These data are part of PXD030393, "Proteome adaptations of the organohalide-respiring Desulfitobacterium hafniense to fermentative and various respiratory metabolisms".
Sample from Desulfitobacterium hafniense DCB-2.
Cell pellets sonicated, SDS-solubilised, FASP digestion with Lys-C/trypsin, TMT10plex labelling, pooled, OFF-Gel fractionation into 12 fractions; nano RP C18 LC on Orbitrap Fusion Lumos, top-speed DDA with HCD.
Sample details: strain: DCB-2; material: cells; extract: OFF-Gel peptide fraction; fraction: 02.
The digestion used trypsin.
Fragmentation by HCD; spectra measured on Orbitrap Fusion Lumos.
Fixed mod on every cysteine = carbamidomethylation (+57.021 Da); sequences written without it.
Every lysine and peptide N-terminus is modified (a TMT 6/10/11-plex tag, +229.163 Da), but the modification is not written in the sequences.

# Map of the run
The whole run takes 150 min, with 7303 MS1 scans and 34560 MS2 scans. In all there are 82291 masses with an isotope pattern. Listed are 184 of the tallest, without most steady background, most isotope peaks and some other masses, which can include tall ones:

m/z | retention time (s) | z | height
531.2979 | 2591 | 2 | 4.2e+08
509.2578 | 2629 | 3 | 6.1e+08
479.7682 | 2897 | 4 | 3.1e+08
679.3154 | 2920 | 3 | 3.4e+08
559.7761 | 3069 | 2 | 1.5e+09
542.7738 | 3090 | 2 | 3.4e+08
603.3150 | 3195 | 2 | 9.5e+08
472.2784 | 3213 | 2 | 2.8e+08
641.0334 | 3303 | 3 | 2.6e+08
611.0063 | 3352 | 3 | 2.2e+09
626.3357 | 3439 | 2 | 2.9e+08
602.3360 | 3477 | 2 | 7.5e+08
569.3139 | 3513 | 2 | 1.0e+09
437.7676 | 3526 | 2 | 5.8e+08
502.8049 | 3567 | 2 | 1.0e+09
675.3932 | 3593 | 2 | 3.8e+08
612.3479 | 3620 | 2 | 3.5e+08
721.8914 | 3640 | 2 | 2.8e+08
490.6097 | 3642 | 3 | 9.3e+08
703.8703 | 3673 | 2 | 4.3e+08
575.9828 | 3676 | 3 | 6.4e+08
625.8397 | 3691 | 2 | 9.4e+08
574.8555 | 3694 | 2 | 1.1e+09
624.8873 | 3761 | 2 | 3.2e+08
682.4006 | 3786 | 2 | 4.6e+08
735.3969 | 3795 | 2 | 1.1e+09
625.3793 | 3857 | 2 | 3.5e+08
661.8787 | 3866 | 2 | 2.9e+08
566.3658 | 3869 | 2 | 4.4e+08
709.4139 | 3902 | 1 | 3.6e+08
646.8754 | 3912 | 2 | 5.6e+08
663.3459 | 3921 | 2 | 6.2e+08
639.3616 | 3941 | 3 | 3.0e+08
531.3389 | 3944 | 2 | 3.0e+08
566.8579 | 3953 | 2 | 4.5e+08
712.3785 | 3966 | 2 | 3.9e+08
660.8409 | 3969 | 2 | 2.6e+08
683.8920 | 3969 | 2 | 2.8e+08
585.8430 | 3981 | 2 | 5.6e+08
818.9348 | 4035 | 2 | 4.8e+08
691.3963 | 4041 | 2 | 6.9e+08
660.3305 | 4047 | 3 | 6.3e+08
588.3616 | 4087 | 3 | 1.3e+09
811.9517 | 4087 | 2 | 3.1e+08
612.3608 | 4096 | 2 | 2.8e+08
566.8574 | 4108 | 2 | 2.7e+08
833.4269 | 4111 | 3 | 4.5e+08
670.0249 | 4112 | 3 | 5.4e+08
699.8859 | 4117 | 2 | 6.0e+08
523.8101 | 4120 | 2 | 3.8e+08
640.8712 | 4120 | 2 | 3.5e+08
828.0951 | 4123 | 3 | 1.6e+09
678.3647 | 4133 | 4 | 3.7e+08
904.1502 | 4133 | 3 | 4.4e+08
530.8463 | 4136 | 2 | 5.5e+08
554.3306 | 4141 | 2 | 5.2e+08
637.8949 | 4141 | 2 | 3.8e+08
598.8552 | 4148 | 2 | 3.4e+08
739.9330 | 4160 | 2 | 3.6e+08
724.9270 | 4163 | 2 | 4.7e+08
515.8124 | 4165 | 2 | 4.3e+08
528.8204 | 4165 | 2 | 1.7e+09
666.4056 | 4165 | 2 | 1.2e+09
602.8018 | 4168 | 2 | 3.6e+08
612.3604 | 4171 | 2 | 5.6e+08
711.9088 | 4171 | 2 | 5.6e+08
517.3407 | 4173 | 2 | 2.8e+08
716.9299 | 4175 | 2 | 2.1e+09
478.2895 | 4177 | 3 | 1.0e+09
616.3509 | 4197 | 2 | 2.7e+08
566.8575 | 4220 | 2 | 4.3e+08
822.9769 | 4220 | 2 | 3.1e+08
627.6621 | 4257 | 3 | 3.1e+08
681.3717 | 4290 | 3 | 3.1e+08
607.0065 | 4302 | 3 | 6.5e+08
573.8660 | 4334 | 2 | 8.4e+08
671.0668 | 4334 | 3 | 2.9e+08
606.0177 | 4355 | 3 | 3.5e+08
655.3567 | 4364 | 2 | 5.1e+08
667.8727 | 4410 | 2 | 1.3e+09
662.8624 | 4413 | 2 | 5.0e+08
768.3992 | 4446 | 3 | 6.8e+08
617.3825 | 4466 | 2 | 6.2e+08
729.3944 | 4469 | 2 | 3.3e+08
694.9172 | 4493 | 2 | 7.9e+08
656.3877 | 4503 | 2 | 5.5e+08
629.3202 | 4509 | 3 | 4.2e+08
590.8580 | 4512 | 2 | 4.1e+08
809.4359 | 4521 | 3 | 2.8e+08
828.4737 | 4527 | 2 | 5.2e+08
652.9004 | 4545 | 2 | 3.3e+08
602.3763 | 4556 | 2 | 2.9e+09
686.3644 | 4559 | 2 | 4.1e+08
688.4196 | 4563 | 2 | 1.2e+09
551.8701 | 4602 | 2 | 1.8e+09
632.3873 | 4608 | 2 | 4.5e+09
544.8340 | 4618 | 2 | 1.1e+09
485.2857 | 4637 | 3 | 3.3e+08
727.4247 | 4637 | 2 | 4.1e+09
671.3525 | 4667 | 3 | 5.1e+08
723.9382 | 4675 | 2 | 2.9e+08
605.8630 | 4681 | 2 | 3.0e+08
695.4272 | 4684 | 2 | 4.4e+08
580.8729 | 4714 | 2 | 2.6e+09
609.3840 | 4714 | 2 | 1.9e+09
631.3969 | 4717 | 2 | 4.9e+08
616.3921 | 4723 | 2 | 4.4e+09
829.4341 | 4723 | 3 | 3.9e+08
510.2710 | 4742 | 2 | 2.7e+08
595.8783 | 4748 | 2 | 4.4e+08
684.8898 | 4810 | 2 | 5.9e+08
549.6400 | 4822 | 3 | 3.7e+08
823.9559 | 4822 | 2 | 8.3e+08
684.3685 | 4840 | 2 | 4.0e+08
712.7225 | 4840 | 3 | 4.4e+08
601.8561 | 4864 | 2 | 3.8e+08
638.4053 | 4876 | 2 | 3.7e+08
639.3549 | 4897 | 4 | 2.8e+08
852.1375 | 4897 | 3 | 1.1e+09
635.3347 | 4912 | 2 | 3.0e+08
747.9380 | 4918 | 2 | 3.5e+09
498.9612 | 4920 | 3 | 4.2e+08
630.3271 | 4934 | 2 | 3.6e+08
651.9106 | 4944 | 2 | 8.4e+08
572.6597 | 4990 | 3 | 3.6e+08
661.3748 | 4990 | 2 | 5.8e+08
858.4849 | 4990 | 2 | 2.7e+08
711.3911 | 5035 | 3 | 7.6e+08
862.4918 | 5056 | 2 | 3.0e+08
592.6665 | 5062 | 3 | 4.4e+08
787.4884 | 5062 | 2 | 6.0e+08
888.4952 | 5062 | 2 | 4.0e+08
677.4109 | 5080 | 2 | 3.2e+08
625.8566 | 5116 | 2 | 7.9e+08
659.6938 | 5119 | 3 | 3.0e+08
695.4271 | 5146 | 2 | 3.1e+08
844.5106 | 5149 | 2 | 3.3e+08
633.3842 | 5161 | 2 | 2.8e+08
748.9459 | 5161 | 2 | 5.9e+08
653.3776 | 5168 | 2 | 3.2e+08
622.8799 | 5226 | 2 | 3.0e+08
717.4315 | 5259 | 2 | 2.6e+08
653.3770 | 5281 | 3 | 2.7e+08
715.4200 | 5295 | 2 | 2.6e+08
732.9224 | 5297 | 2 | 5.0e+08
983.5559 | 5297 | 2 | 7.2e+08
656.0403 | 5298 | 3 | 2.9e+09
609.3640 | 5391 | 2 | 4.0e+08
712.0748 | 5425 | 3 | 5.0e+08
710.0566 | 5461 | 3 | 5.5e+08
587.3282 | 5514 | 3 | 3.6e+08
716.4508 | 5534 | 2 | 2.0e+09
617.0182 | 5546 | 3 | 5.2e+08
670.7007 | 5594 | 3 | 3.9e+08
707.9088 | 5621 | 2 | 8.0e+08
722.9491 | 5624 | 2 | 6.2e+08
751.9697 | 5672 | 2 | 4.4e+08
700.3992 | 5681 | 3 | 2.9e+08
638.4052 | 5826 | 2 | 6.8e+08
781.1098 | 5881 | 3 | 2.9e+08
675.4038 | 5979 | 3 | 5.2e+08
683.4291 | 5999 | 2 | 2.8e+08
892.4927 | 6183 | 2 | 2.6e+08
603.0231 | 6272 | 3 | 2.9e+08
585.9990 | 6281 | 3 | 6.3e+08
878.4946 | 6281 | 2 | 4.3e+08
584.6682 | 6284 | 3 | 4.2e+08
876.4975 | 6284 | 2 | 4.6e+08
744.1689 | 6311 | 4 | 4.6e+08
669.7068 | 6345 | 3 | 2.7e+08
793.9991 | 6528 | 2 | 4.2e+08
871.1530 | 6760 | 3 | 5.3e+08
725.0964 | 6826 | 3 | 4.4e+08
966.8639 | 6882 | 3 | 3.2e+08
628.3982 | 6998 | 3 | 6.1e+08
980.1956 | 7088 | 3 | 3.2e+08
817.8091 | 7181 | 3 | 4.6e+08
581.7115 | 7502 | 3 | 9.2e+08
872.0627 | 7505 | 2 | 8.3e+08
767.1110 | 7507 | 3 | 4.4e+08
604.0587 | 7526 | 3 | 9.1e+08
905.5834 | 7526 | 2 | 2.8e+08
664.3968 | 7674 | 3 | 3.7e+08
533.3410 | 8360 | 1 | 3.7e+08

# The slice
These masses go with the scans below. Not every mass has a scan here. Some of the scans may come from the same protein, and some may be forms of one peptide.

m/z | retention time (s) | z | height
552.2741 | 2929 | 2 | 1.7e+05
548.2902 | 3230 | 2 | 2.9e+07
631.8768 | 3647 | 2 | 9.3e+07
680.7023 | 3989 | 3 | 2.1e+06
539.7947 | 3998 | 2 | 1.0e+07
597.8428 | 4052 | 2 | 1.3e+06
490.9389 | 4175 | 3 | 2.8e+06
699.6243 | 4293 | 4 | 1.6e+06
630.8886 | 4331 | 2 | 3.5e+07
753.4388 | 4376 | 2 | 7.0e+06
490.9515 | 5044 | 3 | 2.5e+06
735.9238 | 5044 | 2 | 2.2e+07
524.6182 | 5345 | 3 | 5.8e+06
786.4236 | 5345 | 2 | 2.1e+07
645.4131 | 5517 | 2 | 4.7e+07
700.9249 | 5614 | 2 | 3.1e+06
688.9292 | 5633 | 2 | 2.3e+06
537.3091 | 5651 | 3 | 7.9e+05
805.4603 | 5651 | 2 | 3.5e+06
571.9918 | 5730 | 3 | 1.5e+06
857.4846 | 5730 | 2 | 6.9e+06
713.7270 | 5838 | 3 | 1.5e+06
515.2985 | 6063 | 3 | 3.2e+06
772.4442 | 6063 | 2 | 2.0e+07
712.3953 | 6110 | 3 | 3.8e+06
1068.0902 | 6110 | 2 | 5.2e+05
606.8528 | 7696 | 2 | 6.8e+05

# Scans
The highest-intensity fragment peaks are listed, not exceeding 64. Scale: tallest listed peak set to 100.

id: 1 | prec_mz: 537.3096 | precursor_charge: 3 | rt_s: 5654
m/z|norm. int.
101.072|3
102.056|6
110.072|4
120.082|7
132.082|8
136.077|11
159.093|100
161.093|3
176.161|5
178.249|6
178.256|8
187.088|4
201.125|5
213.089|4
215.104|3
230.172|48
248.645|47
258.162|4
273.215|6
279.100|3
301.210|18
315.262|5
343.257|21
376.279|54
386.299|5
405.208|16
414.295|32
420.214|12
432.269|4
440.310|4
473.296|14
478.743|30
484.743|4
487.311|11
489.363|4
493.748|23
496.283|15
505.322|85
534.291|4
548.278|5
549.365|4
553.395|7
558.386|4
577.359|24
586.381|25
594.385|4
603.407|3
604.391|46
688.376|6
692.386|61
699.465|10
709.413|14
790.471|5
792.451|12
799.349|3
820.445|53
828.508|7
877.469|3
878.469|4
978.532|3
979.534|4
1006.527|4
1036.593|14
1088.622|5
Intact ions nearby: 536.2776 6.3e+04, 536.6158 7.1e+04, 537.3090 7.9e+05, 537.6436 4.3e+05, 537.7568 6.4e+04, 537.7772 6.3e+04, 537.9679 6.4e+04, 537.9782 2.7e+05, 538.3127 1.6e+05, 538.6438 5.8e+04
Interpretation: ALYDQWVEK (firm, 99%)
Protein: CoA-substrate-specific enzyme activase (Dhaf_2933, B8FYN3)
Peak identities:
101.072,imm. Q
102.056,imm. E
136.077,imm. Y
159.093,imm. W
230.172,tag ion
273.215,a1
279.100,int YD
301.210,b1
376.279,y1
386.299,a2
414.295,b2
487.311,y2-H2O
505.322,y2
549.365,a3
577.359,b3
586.381,y3-H2O
604.391,y3
692.386,b4
790.471,y4
792.451,a5
820.445,b5
978.532,a6
1006.527,b6

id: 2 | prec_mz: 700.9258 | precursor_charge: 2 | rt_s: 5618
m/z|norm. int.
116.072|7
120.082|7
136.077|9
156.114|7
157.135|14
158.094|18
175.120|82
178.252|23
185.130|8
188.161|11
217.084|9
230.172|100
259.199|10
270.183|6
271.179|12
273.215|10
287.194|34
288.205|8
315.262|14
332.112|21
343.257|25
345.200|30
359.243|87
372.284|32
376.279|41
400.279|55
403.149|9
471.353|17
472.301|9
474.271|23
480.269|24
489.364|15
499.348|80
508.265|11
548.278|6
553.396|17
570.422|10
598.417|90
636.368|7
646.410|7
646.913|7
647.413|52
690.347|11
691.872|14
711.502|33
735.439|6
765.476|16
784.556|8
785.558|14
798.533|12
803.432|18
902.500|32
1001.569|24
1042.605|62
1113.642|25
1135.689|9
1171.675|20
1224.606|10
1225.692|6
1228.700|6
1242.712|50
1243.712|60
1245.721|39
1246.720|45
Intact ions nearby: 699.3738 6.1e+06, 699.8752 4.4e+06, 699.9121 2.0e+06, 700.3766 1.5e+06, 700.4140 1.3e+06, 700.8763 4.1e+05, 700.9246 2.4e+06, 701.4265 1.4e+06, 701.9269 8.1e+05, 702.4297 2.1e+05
Interpretation: GLVVISEDAIR (firm, 99%)
Protein: CoA-substrate-specific enzyme activase (Dhaf_2933, B8FYN3)
Peak identities:
157.135,int AI-CO
158.094,y1-NH3
175.120,y1
185.130,int AI
217.084,int SE
230.172,tag ion
259.199,a1
271.179,y2-NH3
287.194,b1
288.205,y2
332.112,int SED
359.243,y3
372.284,a2
400.279,b2
403.149,int SEDA
471.353,a3
474.271,y4
499.348,b3
570.422,a4
598.417,b4
690.347,y6
711.502,b5
798.533,b6
803.432,y7
902.500,y8
1001.569,y9
1042.605,b8
1113.642,b9

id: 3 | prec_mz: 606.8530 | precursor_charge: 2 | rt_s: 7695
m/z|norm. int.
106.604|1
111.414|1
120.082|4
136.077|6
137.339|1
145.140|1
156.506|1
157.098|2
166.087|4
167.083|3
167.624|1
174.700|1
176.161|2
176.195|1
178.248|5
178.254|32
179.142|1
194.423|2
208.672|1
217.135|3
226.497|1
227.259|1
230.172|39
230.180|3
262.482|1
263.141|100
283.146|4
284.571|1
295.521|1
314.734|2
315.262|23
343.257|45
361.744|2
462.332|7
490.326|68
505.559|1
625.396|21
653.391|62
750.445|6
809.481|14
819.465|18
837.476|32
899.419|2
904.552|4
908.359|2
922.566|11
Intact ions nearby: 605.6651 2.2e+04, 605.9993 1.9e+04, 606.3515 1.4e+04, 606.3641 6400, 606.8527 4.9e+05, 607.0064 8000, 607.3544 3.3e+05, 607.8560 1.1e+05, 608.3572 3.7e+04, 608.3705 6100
Interpretation: IFYPSIPF (firm, 99%)
Protein: CoA-substrate-specific enzyme activase (Dhaf_2933, B8FYN3)
Peak identities:
120.082,imm. F
136.077,imm. Y
166.087,y1
230.172,tag ion
263.141,y2
315.262,a1
343.257,b1
462.332,a2
490.326,b2
625.396,a3
653.391,b3
750.445,b4
809.481,a5
819.465,b5-H2O
837.476,b5

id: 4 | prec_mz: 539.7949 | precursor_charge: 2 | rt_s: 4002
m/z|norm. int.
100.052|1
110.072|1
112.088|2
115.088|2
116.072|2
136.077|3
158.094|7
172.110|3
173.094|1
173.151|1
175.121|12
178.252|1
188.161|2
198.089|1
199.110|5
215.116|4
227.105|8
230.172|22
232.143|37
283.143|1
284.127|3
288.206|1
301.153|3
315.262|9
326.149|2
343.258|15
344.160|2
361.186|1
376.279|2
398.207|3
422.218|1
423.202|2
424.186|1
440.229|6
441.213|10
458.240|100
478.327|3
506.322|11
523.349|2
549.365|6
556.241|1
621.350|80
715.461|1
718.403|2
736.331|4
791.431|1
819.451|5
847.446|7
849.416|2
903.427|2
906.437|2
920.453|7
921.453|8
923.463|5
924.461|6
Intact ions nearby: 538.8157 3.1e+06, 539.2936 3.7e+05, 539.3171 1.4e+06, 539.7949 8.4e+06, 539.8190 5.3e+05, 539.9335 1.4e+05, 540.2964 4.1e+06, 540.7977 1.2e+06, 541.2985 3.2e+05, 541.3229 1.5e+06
Interpretation: LYDPEGR (firm, 99%)
Protein: CoA-substrate-specific enzyme activase (Dhaf_2933, B8FYN3)
Peak identities:
112.088,imm. R-NH3
136.077,imm. Y
158.094,y1-NH3
175.121,y1
199.110,int PE-CO
215.116,y2-NH3
227.105,int PE
230.172,tag ion
232.143,y2
284.127,int PEG
315.262,a1
343.258,b1
344.160,y3-NH3
361.186,y3
440.229,y4-H2O
441.213,y4-NH3
458.240,y4
478.327,a2
506.322,b2
556.241,y5-NH3
621.350,b3
718.403,b4
736.331,y6
819.451,a5
847.446,b5

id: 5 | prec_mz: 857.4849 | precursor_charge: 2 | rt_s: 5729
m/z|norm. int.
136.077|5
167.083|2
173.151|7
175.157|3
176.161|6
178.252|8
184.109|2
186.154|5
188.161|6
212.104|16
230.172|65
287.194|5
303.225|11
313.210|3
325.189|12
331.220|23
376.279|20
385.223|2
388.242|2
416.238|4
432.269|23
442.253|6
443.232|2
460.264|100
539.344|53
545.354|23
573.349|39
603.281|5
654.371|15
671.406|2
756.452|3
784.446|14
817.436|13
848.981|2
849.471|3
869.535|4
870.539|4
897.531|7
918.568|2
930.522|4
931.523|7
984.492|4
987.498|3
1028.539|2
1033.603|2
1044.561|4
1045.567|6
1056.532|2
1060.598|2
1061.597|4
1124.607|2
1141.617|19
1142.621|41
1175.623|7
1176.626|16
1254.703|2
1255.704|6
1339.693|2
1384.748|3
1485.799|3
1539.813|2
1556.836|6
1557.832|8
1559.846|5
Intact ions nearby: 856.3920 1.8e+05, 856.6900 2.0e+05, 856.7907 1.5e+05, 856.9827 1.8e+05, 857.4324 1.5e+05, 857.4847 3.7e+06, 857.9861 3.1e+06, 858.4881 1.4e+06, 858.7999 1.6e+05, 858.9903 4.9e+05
Interpretation: TELPNLYDYK (firm, 99%)
Protein: CoA-substrate-specific enzyme activase (Dhaf_2933, B8FYN3)
Peak identities:
136.077,imm. Y
184.109,int PN-CO
212.104,int PN
230.172,tag ion
303.225,a1
325.189,int LPN
331.220,b1
376.279,y1
432.269,a2
442.253,b2-H2O
460.264,b2
539.344,y2
545.354,a3
573.349,b3
603.281,int PNLYD
654.371,y3
756.452,a5
784.446,b5
817.436,y4
869.535,a6
870.539,a6+i
897.531,b6
930.522,y5
1044.561,y6
1060.598,b7
1141.617,y7
1175.623,b8
1254.703,y8

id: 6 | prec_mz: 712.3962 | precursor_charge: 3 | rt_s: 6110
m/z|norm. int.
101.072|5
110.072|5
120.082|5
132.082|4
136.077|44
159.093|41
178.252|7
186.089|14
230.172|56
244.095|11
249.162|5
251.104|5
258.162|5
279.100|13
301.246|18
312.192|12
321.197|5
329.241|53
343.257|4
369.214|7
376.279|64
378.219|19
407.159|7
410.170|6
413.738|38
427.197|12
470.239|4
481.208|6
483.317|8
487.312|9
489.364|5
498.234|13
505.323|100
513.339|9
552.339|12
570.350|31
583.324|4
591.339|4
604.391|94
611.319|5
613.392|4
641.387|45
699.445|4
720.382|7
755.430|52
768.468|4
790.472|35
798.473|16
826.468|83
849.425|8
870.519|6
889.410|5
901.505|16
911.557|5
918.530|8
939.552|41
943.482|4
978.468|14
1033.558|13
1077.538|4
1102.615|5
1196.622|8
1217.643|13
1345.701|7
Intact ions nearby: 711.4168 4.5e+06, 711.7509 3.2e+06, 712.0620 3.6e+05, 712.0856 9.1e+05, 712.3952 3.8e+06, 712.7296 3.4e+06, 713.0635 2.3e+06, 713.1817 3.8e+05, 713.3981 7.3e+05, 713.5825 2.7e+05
Compared with scan 1, this peptide measures about 525.26 Da heavier. Recurring here: that scan's y1, y2, y3 and y4. Shifted by that mass: scan 1's b1 to 826.468 (b7 here), b2 to 939.552 (b8 here), b3 to 1102.615 (b9 here), b4 to 1217.643 (b10 here), b5 to 1345.701 (b11 here).
Interpretation: VPGSANALYDQWVEK (firm, 99%)
Protein: CoA-substrate-specific enzyme activase (Dhaf_2933, B8FYN3)
Peak identities:
101.072,imm. Q
136.077,imm. Y
159.093,imm. W
186.089,int AN
230.172,tag ion
244.095,int DQ
251.104,int YD-CO
279.100,int YD
301.246,a1
329.241,b1
376.279,y1
407.159,int YDQ
427.197,int PGSAN
483.317,b3
487.312,y2-H2O
498.234,int PGSANA
505.323,y2
552.339,b4-H2O
570.350,b4
604.391,y3
613.392,a5
641.387,b5
755.430,b6
790.472,y4
798.473,a7
826.468,b7
901.505,y5-NH3
911.557,a8
918.530,y5
939.552,b8
1033.558,y6
1102.615,b9
1196.622,y7
1217.643,b10
1345.701,b11

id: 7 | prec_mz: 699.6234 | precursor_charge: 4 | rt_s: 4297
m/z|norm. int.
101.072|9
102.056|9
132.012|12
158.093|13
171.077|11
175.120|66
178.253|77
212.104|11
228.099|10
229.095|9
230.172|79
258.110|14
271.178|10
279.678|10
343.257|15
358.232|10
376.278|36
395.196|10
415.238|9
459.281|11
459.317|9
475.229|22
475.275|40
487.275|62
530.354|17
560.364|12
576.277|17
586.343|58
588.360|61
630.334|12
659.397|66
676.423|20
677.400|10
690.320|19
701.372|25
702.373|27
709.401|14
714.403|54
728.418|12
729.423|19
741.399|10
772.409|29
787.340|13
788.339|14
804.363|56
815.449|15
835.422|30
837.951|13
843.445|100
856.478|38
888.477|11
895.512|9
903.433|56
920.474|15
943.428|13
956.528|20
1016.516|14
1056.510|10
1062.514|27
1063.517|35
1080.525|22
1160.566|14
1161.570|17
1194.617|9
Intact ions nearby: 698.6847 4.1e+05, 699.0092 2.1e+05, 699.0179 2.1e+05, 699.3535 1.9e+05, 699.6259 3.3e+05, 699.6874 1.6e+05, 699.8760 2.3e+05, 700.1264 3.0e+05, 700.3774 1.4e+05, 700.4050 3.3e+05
Interpretation: QEVQELTEQGM[Oxidation]KPNDAM[Oxidation]K (firm, 99%)
Protein: Ribosomal RNA small subunit methyltransferase I (rsmI, B8FY28)
Peak identities:
101.072,imm. Q
102.056,imm. E
230.172,tag ion
358.232,b1
376.278,y1
459.281,a2
459.317,y2-CH4SO
487.275,b2
530.354,y3-CH4SO
586.343,b3
709.401,y9-CH4SO^2
714.403,b4
741.399,y9^2
815.449,a5
843.445,b5
856.478,y6-CH4SO
920.474,y6
956.528,b6

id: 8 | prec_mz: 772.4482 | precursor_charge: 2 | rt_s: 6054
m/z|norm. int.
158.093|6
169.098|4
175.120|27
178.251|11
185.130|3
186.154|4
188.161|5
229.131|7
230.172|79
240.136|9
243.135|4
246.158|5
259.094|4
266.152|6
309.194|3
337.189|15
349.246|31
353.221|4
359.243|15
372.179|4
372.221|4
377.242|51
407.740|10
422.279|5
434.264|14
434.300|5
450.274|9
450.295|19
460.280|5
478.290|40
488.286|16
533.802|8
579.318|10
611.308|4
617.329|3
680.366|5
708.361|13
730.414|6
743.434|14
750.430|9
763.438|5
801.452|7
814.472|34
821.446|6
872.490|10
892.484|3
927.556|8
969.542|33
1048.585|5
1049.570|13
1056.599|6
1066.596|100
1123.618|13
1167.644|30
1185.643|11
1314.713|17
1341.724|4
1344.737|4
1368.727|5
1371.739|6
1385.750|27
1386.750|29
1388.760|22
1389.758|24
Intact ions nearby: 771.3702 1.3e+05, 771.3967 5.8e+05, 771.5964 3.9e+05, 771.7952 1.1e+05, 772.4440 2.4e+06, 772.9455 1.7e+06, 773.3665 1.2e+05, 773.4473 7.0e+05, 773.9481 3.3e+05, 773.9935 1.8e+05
Interpretation: FTPPAAIEEIAR (good, 90%)
Protein: CoA-substrate-specific enzyme activase (Dhaf_2933, B8FYN3)
Peak identities:
158.093,y1-NH3
169.098,int PA
175.120,y1
185.130,int AI
229.131,y2-NH3
230.172,tag ion
240.136,int PAA
243.135,int IE
246.158,y2
259.094,int EE
266.152,int PPA
337.189,int PPAA
349.246,a1
353.221,int PAAI
359.243,y3
372.179,int IEE
377.242,b1
450.274,int PPAAI
450.295,a2
460.280,b2-H2O
478.290,b2
488.286,y4
533.802,y10^2
579.318,int PPAAIE
611.308,int PAAIEE
617.329,y5
730.414,y6
743.434,b5
763.438,precursor-H2O^2
801.452,y7
814.472,b6
872.490,y8
927.556,b7
969.542,y9
1048.585,y10-H2O
1049.570,y10-NH3
1056.599,b8
1066.596,y10
1167.644,y11
1185.643,b9

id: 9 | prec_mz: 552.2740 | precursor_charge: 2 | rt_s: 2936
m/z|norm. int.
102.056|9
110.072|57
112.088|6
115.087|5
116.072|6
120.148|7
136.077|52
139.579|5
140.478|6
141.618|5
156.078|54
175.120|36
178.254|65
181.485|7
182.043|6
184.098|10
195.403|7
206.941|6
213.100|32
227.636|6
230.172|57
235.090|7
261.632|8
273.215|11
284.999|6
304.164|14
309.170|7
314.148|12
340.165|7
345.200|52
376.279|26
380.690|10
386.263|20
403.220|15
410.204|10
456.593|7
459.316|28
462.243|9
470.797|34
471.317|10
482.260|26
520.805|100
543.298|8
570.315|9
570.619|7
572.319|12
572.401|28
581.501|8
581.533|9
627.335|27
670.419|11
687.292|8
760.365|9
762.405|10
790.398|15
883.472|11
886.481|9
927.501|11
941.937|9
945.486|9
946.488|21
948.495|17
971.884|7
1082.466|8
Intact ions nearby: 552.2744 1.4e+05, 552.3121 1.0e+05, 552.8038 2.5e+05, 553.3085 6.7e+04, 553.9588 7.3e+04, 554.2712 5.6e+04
Interpretation: DPQGYTGH (firm, 99%)
Protein: CoA-substrate-specific enzyme activase (Dhaf_2933, B8FYN3)
Peak identities:
110.072,imm. H
136.077,imm. Y
156.078,y1
213.100,y2
230.172,tag ion
314.148,y3
345.200,b1
570.315,b3
627.335,b4
762.405,a5
790.398,b5

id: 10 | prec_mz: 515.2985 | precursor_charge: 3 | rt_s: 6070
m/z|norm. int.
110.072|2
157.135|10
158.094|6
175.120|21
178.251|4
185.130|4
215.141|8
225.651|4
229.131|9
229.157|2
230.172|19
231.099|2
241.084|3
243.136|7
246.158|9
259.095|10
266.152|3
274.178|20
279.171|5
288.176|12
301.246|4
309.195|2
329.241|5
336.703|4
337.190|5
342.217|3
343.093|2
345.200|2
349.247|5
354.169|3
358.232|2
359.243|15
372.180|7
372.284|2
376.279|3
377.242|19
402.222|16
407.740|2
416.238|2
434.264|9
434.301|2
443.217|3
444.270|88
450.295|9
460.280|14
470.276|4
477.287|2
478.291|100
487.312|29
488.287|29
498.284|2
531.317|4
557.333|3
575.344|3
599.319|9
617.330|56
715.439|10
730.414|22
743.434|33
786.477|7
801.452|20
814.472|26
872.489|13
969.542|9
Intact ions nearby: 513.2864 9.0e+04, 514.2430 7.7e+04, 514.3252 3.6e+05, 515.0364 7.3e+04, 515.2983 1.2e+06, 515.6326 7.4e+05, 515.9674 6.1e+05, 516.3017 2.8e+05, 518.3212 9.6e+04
The same neutral mass as scan 8, in a different charge state and at about the same time. Shared peaks include scan 8's y2, y3, y4, y5, y6, y7, y8 and y9.
Interpretation: FTPPAAIEEIAR (firm, 99%)
Protein: CoA-substrate-specific enzyme activase (Dhaf_2933, B8FYN3)
Peak identities:
157.135,int AI-CO
158.094,y1-NH3
175.120,y1
185.130,int AI
215.141,int IE-CO
229.131,y2-NH3
230.172,tag ion
231.099,int EE-CO
241.084,int EE-H2O
243.136,int IE
246.158,y2
259.095,int EE
266.152,int PPA
337.190,int PPAA
342.217,y3-NH3
349.247,a1
354.169,int IEE-H2O
359.243,y3
372.180,int IEE
377.242,b1
443.217,int AIEE
450.295,a2
460.280,b2-H2O
470.276,y4-H2O
478.291,b2
488.287,y4
557.333,b3-H2O
575.344,b3
599.319,y5-H2O
617.330,y5
715.439,a5
730.414,y6
743.434,b5
786.477,a6
801.452,y7
814.472,b6
872.489,y8
969.542,y9

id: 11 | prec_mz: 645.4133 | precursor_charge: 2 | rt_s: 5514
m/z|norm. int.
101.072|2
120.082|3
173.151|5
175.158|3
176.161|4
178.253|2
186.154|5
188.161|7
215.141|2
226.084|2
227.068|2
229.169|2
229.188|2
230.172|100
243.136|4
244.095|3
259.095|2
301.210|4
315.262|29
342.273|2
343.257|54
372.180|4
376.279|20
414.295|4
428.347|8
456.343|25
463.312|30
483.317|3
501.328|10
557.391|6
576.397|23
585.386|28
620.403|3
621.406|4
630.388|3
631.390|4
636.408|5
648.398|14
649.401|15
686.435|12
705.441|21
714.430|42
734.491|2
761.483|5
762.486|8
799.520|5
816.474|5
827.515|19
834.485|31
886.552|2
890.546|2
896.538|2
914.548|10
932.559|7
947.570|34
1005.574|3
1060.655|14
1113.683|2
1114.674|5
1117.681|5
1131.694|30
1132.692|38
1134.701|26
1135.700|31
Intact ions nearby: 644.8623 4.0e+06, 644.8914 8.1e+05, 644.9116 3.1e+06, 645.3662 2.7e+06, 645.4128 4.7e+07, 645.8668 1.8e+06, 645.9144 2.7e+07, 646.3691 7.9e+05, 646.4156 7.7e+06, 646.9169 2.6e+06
Interpretation: LIEELSK (good, 95%)
Protein: CoA-substrate-specific enzyme activase (Dhaf_2933, B8FYN3)
Peak identities:
215.141,int IE-CO
230.172,tag ion
243.136,int IE
259.095,int EE
315.262,a1
343.257,b1
372.180,int IEE
376.279,y1
428.347,a2
456.343,b2
463.312,y2
557.391,a3
576.397,y3
585.386,b3
636.408,precursor-H2O^2
686.435,a4
705.441,y4
714.430,b4
799.520,a5
816.474,y5-H2O
827.515,b5
834.485,y5
886.552,a6
896.538,b6-H2O
914.548,b6
947.570,y6

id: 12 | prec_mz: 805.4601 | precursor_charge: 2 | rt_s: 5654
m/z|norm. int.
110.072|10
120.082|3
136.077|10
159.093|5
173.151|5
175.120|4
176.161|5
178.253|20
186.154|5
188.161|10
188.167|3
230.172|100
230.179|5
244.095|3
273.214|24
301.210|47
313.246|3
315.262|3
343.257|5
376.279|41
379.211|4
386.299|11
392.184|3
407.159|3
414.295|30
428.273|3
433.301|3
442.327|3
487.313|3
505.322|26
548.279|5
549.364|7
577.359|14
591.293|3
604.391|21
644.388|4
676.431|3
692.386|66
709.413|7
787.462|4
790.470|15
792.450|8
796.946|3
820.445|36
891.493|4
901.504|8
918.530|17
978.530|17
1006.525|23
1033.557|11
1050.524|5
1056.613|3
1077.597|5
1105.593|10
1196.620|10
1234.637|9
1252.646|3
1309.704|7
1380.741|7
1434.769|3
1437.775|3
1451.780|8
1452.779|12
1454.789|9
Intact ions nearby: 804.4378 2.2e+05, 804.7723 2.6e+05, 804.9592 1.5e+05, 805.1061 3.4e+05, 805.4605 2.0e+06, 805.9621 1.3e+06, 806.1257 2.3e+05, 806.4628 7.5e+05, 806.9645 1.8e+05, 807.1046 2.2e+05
The same neutral mass as scan 1, in a different charge state and at about the same time. The peaks in common include that scan's b3, b4, b5, b6, y1, y2, y3 and y4.
Interpretation: ALYDQWVEK (firm, 99%)
Protein: CoA-substrate-specific enzyme activase (Dhaf_2933, B8FYN3)
Peak identities:
136.077,imm. Y
159.093,imm. W
230.172,tag ion
244.095,int DQ
273.214,a1
301.210,b1
376.279,y1
386.299,a2
392.184,int LYD
407.159,int YDQ
414.295,b2
487.313,y2-H2O
505.322,y2
549.364,a3
577.359,b3
604.391,y3
692.386,b4
790.470,y4
792.450,a5
796.946,precursor-NH3^2
820.445,b5
901.504,y5-NH3
918.530,y5
978.530,a6
1006.525,b6
1033.557,y6
1077.597,a7
1105.593,b7
1196.620,y7
1234.637,b8
1309.704,y8

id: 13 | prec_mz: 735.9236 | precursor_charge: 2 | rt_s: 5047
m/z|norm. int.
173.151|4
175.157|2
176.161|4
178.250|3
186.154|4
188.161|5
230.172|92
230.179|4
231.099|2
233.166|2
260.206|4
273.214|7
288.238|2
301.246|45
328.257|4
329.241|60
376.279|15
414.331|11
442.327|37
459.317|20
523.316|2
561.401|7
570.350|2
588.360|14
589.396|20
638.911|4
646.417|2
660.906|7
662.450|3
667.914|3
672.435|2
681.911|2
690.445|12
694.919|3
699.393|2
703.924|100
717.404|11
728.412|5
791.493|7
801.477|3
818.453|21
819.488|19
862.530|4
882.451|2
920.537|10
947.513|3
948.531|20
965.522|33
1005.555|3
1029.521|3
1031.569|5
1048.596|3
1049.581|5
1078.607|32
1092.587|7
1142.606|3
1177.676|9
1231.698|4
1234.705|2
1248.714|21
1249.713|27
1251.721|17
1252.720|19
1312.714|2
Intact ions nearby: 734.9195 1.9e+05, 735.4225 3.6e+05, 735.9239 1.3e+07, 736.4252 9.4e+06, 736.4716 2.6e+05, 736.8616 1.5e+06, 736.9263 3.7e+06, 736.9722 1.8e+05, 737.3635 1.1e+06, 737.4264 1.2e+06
Interpretation: VIFTEEM[Oxidation]K (firm, 99%)
Protein: CoA-substrate-specific enzyme activase (Dhaf_2933, B8FYN3)
Peak identities:
230.172,tag ion
301.246,a1
329.241,b1
376.279,y1
414.331,a2
442.327,b2
459.317,y2-CH4SO
523.316,y2
561.401,a3
588.360,y3-CH4SO
589.396,b3
662.450,a4
672.435,b4-H2O
690.445,b4
703.924,precursor-CH4SO^2
717.404,y4-CH4SO
791.493,a5
801.477,b5-H2O
818.453,y5-CH4SO
819.488,b5
882.451,y5
920.537,a6
948.531,b6
965.522,y6-CH4SO
1029.521,y6
1031.569,b7-CH4SO
1078.607,y7-CH4SO
1142.606,y7

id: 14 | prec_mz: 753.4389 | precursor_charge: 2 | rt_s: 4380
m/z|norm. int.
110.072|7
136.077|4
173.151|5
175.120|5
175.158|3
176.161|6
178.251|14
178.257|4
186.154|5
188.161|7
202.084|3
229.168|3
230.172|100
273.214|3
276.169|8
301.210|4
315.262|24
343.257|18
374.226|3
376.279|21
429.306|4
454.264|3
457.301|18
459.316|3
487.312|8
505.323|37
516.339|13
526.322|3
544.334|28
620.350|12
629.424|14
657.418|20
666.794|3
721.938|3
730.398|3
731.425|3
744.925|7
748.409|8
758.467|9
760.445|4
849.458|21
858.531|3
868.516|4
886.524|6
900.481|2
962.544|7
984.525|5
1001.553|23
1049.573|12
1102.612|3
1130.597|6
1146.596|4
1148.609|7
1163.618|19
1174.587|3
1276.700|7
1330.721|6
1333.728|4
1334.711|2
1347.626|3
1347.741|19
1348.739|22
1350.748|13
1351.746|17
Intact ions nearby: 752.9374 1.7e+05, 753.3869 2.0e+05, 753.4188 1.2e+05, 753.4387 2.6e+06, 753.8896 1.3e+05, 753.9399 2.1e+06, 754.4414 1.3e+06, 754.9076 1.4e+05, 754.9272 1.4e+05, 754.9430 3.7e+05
Interpretation: INSITQDEK (firm, 99%)
Protein: CoA-substrate-specific enzyme activase (Dhaf_2933, B8FYN3)
Peak identities:
202.084,int NS
230.172,tag ion
315.262,a1
343.257,b1
376.279,y1
429.306,a2
457.301,b2
487.312,y2-H2O
505.323,y2
516.339,a3
526.322,b3-H2O
544.334,b3
620.350,y3
629.424,a4
657.418,b4
730.398,y4-H2O
744.925,precursor-NH3^2
748.409,y4
758.467,b5
849.458,y5
858.531,a6
868.516,b6-H2O
886.524,b6
962.544,y6
984.525,b7-NH3
1001.553,b7
1049.573,y7
1130.597,b8
1146.596,y8-NH3
1163.618,y8

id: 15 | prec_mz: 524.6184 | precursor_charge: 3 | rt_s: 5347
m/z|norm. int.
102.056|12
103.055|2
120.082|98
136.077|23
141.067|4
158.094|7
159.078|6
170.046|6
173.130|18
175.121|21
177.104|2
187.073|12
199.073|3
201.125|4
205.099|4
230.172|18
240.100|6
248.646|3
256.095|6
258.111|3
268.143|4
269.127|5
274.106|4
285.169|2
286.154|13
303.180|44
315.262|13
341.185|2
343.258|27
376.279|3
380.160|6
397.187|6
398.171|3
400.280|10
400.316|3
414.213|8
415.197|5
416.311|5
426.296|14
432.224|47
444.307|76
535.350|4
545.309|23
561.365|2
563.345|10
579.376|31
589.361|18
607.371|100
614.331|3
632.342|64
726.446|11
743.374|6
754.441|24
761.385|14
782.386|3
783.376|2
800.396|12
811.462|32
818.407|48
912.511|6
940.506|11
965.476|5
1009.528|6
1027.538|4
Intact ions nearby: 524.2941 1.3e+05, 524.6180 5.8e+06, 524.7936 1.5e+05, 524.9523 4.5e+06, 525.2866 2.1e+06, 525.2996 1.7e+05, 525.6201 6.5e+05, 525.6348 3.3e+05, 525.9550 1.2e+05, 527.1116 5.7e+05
Interpretation: ITYFGESIEQR (firm, 99%)
Protein: CoA-substrate-specific enzyme activase (Dhaf_2933, B8FYN3)
Peak identities:
102.056,imm. E
120.082,imm. F
136.077,imm. Y
158.094,y1-NH3
159.078,int GE-CO
173.130,int SI-CO
175.121,y1
177.104,int FG-CO
187.073,int GE
201.125,int SI
205.099,int FG
230.172,tag ion
240.100,int EQ-H2O
256.095,int GES-H2O
258.111,int EQ
274.106,int GES
285.169,y2-H2O
286.154,y2-NH3
303.180,y2
315.262,a1
343.258,b1
414.213,y3-H2O
415.197,y3-NH3
416.311,a2
426.296,b2-H2O
432.224,y3
444.307,b2
545.309,y4
579.376,a3
589.361,b3-H2O
607.371,b3
614.331,y5-H2O
632.342,y5
726.446,a4
743.374,y6-H2O
754.441,b4
761.385,y6
800.396,y7-H2O
811.462,b5
818.407,y7
912.511,a6
940.506,b6
965.476,y8
1009.528,b7-H2O
1027.538,b7

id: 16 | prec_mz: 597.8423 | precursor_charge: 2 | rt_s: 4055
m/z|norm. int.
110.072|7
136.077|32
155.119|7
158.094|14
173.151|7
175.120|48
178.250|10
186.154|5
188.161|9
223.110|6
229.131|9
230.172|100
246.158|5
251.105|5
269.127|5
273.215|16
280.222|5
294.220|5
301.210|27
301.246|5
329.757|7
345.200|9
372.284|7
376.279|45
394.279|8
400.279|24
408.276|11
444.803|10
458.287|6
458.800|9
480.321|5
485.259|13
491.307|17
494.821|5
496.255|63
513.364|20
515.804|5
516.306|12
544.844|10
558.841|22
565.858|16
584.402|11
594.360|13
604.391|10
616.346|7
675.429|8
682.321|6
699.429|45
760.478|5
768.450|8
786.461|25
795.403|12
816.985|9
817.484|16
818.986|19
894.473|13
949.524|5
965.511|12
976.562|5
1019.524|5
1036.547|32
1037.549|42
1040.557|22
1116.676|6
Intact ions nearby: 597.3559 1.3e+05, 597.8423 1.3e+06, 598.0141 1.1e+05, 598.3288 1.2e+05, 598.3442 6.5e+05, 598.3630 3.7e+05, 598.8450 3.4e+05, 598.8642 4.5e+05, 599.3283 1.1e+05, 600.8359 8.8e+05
Interpretation: AVIADSYAR (firm, 99%)
Protein: 3-isopropylmalate dehydratase small subunit (leuD, B8FUA0)
Peak identities:
136.077,imm. Y
158.094,y1-NH3
175.120,y1
229.131,y2-NH3
230.172,tag ion
246.158,y2
273.215,a1
301.210,b1
372.284,a2
400.279,b2
496.255,y4
513.364,b3
584.402,b4
682.321,y6
699.429,b5
768.450,b6-H2O
786.461,b6
795.403,y7
894.473,y8
949.524,b7

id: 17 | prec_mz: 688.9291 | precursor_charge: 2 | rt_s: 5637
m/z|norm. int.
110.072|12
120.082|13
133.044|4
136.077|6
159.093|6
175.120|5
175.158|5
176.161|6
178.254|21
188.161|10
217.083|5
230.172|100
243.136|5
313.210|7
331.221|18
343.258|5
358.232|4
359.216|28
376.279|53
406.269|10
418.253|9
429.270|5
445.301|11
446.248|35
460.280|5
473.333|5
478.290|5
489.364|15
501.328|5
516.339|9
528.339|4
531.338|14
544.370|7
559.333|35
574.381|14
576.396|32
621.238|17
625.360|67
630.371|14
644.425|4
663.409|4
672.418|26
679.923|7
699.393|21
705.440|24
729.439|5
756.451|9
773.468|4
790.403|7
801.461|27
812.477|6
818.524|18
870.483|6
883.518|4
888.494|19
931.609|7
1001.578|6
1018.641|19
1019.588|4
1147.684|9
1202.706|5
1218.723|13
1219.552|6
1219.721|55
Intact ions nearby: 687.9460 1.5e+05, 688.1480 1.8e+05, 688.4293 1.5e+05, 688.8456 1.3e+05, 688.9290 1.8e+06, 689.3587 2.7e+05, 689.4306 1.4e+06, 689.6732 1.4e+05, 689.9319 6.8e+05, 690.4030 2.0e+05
Interpretation: ESLIESLK (firm, 99%)
Protein: Molybdopterin oxidoreductase (Dhaf_1197, B8G140)
Peak identities:
217.083,int ES
230.172,tag ion
243.136,int IE
331.221,a1
359.216,b1
376.279,y1
418.253,a2
446.248,b2
489.364,y2
531.338,a3
559.333,b3
576.396,y3
644.425,a4
672.418,b4
679.923,precursor-H2O^2
705.440,y4
773.468,a5
801.461,b5
818.524,y5
870.483,b6-H2O
888.494,b6
931.609,y6
1001.578,b7
1018.641,y7

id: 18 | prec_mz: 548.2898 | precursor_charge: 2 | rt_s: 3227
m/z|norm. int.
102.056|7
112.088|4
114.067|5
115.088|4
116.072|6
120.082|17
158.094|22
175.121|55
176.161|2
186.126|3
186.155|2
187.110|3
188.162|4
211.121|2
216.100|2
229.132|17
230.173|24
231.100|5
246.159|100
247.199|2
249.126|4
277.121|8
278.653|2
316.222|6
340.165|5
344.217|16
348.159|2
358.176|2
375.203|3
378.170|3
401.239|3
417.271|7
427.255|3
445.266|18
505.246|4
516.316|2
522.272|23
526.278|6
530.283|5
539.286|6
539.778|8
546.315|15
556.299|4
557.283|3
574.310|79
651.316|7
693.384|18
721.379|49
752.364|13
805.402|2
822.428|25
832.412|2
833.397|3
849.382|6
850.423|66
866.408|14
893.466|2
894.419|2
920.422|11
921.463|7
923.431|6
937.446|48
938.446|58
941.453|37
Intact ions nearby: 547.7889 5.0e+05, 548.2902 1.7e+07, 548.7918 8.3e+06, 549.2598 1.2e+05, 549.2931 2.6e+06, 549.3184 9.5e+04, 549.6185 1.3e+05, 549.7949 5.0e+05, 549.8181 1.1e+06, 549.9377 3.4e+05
Interpretation: NTEFEAR (firm, 99%)
Protein: 3-isopropylmalate dehydratase small subunit (leuD, B8FUA0)
Peak identities:
102.056,imm. E
112.088,imm. R-NH3
120.082,imm. F
158.094,y1-NH3
175.121,y1
229.132,y2-NH3
230.173,tag ion
231.100,int TE
246.159,y2
249.126,int EF-CO
277.121,int EF
316.222,a1
344.217,b1
348.159,int FEA
358.176,y3-NH3
375.203,y3
378.170,int TEF
417.271,a2
427.255,b2-H2O
445.266,b2
505.246,y4-NH3
522.272,y4
539.286,precursor-H2O^2
539.778,precursor-NH3^2
546.315,a3
556.299,b3-H2O
557.283,b3-NH3
574.310,b3
651.316,y5
693.384,a4
721.379,b4
752.364,y6
822.428,a5
832.412,b5-H2O
833.397,b5-NH3
850.423,b5
893.466,a6
921.463,b6

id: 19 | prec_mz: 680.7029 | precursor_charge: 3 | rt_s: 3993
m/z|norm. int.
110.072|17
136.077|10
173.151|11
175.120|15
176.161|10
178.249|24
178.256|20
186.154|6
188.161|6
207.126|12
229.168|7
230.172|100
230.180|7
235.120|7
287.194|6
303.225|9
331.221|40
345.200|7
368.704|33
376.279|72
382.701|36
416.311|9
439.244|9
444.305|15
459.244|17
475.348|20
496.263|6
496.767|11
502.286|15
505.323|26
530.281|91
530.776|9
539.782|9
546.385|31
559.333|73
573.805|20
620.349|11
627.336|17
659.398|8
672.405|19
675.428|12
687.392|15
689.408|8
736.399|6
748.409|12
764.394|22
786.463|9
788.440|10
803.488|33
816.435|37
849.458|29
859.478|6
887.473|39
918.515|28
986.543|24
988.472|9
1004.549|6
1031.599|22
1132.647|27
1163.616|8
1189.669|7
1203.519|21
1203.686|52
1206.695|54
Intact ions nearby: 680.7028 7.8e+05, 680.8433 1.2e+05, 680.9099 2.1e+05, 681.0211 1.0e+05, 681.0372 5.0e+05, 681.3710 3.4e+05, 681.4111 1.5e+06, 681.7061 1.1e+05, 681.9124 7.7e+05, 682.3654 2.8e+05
Compared with scan 14, the neutral mass is about 534.22 Da heavier. Shared peaks include that scan's y1, y2, y3, y4, y5 and y8.
Interpretation: DNAPHINSITQDEK (firm, 99%)
Protein: CoA-substrate-specific enzyme activase (Dhaf_2933, B8FYN3)
Peak identities:
110.072,imm. H
230.172,tag ion
345.200,b1
376.279,y1
382.701,b5^2
439.244,b6^2
459.244,b2
496.263,b7^2
502.286,a3
505.323,y2
530.281,b3
530.776,b8-H2O^2
539.782,b8^2
573.805,y8-NH3^2
620.349,y3
627.336,b4
736.399,a5
748.409,y4
764.394,b5
849.458,y5
1163.616,y8

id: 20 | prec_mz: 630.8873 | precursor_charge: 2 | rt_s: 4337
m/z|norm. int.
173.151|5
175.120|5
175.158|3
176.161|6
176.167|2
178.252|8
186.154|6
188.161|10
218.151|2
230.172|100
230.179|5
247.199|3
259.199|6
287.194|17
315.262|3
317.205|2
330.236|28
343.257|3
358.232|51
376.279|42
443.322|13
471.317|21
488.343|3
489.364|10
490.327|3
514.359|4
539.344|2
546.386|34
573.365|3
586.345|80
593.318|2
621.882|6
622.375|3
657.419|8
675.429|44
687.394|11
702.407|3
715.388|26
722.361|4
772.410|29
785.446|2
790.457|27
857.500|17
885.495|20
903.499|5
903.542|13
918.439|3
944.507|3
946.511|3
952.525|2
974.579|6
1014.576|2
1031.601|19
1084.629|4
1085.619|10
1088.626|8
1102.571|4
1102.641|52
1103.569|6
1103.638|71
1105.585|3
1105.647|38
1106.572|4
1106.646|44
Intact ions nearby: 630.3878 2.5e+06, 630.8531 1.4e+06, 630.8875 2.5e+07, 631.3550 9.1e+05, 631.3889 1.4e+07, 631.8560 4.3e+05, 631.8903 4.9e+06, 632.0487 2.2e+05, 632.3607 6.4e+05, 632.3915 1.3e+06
Interpretation: GAIDEGLK (firm, 99%)
Protein: CoA-substrate-specific enzyme activase (Dhaf_2933, B8FYN3)
Peak identities:
230.172,tag ion
259.199,a1
287.194,b1
330.236,a2
358.232,b2
376.279,y1
443.322,a3
471.317,b3
489.364,y2
546.386,y3
586.345,b4
621.882,precursor-H2O^2
622.375,precursor-NH3^2
657.419,y4-H2O
675.429,y4
687.394,a5
715.388,b5
772.410,b6
790.457,y5
857.500,a7
885.495,b7
903.542,y6
974.579,y7

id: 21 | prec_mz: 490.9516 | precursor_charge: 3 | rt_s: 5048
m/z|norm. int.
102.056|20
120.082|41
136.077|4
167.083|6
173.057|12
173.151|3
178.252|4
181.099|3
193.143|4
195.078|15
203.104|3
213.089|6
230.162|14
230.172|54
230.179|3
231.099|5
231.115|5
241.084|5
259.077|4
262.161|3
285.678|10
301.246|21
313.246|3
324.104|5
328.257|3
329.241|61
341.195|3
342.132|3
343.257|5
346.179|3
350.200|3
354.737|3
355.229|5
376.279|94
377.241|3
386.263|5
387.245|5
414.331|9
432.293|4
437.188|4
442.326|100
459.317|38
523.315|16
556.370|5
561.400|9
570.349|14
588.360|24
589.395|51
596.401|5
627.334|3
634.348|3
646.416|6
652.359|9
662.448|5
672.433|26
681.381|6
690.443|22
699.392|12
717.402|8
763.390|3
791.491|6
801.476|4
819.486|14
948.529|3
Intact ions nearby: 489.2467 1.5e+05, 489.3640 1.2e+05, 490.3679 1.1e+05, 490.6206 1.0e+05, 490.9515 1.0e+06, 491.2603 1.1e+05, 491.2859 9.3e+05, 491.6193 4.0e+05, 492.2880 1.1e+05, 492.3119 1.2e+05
Same neutral mass as scan 13, at another charge and at about the same time. The peaks in common include scan 13's b1, b2, b3, b4, b5, b6, y1 and y2.
Interpretation: VIFTEEM[Oxidation]K (firm, 99%)
Protein: CoA-substrate-specific enzyme activase (Dhaf_2933, B8FYN3)
Peak identities:
102.056,imm. E
120.082,imm. F
203.104,int TE-CO
213.089,int TE-H2O
230.162,y2-CH4SO^2
230.172,tag ion
231.099,int TE
262.161,y2^2
301.246,a1
329.241,b1
376.279,y1
414.331,a2
442.326,b2
459.317,y2-CH4SO
523.315,y2
561.400,a3
588.360,y3-CH4SO
589.395,b3
634.348,y3-H2O
652.359,y3
662.448,a4
672.433,b4-H2O
690.443,b4
717.402,y4-CH4SO
763.390,y4-H2O
791.491,a5
801.476,b5-H2O
819.486,b5
948.529,b6

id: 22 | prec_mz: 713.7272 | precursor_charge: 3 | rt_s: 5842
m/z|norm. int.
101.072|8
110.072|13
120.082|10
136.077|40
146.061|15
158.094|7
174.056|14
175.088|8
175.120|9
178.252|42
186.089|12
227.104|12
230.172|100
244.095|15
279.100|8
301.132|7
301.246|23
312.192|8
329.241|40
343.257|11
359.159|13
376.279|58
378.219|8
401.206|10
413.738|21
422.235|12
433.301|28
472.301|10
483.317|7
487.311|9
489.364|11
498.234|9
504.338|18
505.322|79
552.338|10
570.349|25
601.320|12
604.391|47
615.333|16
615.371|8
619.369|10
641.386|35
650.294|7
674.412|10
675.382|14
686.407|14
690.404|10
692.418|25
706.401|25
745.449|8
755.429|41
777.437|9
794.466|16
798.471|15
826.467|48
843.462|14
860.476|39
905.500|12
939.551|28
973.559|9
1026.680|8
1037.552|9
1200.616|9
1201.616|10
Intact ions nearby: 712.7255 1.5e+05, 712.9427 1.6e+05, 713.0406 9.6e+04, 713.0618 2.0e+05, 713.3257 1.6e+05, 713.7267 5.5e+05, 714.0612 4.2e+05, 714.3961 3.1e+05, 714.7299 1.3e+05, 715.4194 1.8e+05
Against scan 6, the neutral mass is about 3.99 Da heavier. The peaks in common include that scan's b4, b5, b6, b7, b8, y1, y2 and y3. Moved by the same mass: scan 6's y4 to 794.466, y6 to 1037.552, y7 to 1200.616.
Interpretation: VPGSANALYDQW[Trp->Kynurenin]VEK (good, 90%)
Protein: CoA-substrate-specific enzyme activase (Dhaf_2933, B8FYN3)
Peak identities:
101.072,imm. Q
136.077,imm. Y
158.094,int AN-CO
186.089,int AN
230.172,tag ion
244.095,int DQ
279.100,int YD
301.246,a1
329.241,b1
376.279,y1
483.317,b3
487.311,y2-H2O
498.234,int PGSANA
505.322,y2
552.338,b4-H2O
570.349,b4
604.391,y3
641.386,b5
755.429,b6
777.437,y4-NH3
794.466,y4
798.471,a7
826.467,b7
905.500,y5-NH3
939.551,b8
1037.552,y6
1200.616,y7
1201.616,y7+i

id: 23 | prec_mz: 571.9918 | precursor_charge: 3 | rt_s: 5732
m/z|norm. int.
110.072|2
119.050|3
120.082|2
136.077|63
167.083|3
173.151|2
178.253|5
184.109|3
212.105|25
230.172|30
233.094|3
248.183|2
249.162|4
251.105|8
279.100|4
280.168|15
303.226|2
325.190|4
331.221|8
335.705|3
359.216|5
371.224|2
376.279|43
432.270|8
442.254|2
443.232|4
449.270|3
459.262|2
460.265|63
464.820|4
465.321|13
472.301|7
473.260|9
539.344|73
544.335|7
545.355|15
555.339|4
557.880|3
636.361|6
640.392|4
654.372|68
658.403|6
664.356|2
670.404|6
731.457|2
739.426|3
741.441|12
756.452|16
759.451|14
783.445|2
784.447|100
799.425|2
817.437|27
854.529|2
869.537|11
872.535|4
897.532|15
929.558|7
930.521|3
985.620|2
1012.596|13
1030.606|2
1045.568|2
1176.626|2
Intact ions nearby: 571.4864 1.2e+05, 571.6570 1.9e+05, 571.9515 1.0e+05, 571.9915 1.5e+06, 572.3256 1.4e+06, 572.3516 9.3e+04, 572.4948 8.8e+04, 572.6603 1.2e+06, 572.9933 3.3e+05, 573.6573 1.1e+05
The same neutral mass as scan 5, in a different charge state and at about the same time. Shared peaks include scan 5's b2, b5, b6, y1, y2, y3, y4 and y5.
Interpretation: TELPNLYDYK (firm, 99%)
Protein: CoA-substrate-specific enzyme activase (Dhaf_2933, B8FYN3)
Peak identities:
136.077,imm. Y
184.109,int PN-CO
212.105,int PN
230.172,tag ion
251.105,int YD-CO
279.100,int YD
303.226,a1
325.190,int LPN
331.221,b1
376.279,y1
432.270,a2
442.254,b2-H2O
460.265,b2
539.344,y2
545.355,a3
555.339,b3-H2O
636.361,y3-H2O
654.372,y3
670.404,b4
756.452,a5
784.447,b5
799.425,y4-H2O
817.437,y4
869.537,a6
897.532,b6
930.521,y5

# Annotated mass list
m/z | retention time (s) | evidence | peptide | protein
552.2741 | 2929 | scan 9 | DPQGYTGH | CoA-substrate-specific enzyme activase (B8FYN3)
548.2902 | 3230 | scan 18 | NTEFEAR | leuD
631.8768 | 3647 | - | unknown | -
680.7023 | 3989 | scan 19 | DNAPHINSITQDEK | CoA-substrate-specific enzyme activase (B8FYN3)
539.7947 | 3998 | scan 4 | LYDPEGR | CoA-substrate-specific enzyme activase (B8FYN3)
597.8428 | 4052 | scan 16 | AVIADSYAR | leuD
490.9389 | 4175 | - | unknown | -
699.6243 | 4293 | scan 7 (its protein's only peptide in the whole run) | QEVQELTEQGM[Oxidation]KPNDAM[Oxidation]K | rsmI (rests on one peptide)
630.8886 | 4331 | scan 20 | GAIDEGLK | CoA-substrate-specific enzyme activase (B8FYN3)
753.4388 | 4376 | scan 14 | INSITQDEK | CoA-substrate-specific enzyme activase (B8FYN3)
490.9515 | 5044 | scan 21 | VIFTEEM[Oxidation]K | CoA-substrate-specific enzyme activase (B8FYN3)
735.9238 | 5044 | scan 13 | VIFTEEM[Oxidation]K | CoA-substrate-specific enzyme activase (B8FYN3)
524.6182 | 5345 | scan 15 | ITYFGESIEQR | CoA-substrate-specific enzyme activase (B8FYN3)
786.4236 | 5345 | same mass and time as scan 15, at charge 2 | ITYFGESIEQR | CoA-substrate-specific enzyme activase (B8FYN3)
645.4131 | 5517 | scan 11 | LIEELSK | CoA-substrate-specific enzyme activase (B8FYN3)
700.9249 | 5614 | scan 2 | GLVVISEDAIR | CoA-substrate-specific enzyme activase (B8FYN3)
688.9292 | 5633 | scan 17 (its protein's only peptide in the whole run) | ESLIESLK | Molybdopterin oxidoreductase (B8G140) (rests on one peptide)
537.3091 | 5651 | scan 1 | ALYDQWVEK | CoA-substrate-specific enzyme activase (B8FYN3)
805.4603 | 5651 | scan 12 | ALYDQWVEK | CoA-substrate-specific enzyme activase (B8FYN3)
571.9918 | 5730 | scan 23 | TELPNLYDYK | CoA-substrate-specific enzyme activase (B8FYN3)
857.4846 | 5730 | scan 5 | TELPNLYDYK | CoA-substrate-specific enzyme activase (B8FYN3)
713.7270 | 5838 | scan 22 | VPGSANALYDQW[Trp->Kynurenin]VEK | CoA-substrate-specific enzyme activase (B8FYN3)
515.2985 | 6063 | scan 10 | FTPPAAIEEIAR | CoA-substrate-specific enzyme activase (B8FYN3)
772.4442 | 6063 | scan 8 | FTPPAAIEEIAR | CoA-substrate-specific enzyme activase (B8FYN3)
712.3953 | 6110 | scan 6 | VPGSANALYDQWVEK | CoA-substrate-specific enzyme activase (B8FYN3)
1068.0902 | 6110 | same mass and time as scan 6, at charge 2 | VPGSANALYDQWVEK | CoA-substrate-specific enzyme activase (B8FYN3)
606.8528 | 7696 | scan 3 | IFYPSIPF | CoA-substrate-specific enzyme activase (B8FYN3)

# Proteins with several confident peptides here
- Scans 1, 2, 3, 4, 5, 6, 8, 9, 10, 11, 12, 13, 14, 15, 19, 20, 21, 22 and 23: 14 peptides of CoA-substrate-specific enzyme activase (Dhaf_2933, B8FYN3). These scans cover residues 110-120, 270-283, 312-319, 643-652, 743-750, 805-811, 882-892, 995-1009, 1047-1054, 1166-1180 and 1304-1315 of its 1415 residues.
- Scans 16 and 18: 2 peptides of 3-isopropylmalate dehydratase small subunit (leuD, B8FUA0). These scans cover residues 78-86 and 130-136 of its 162 residues.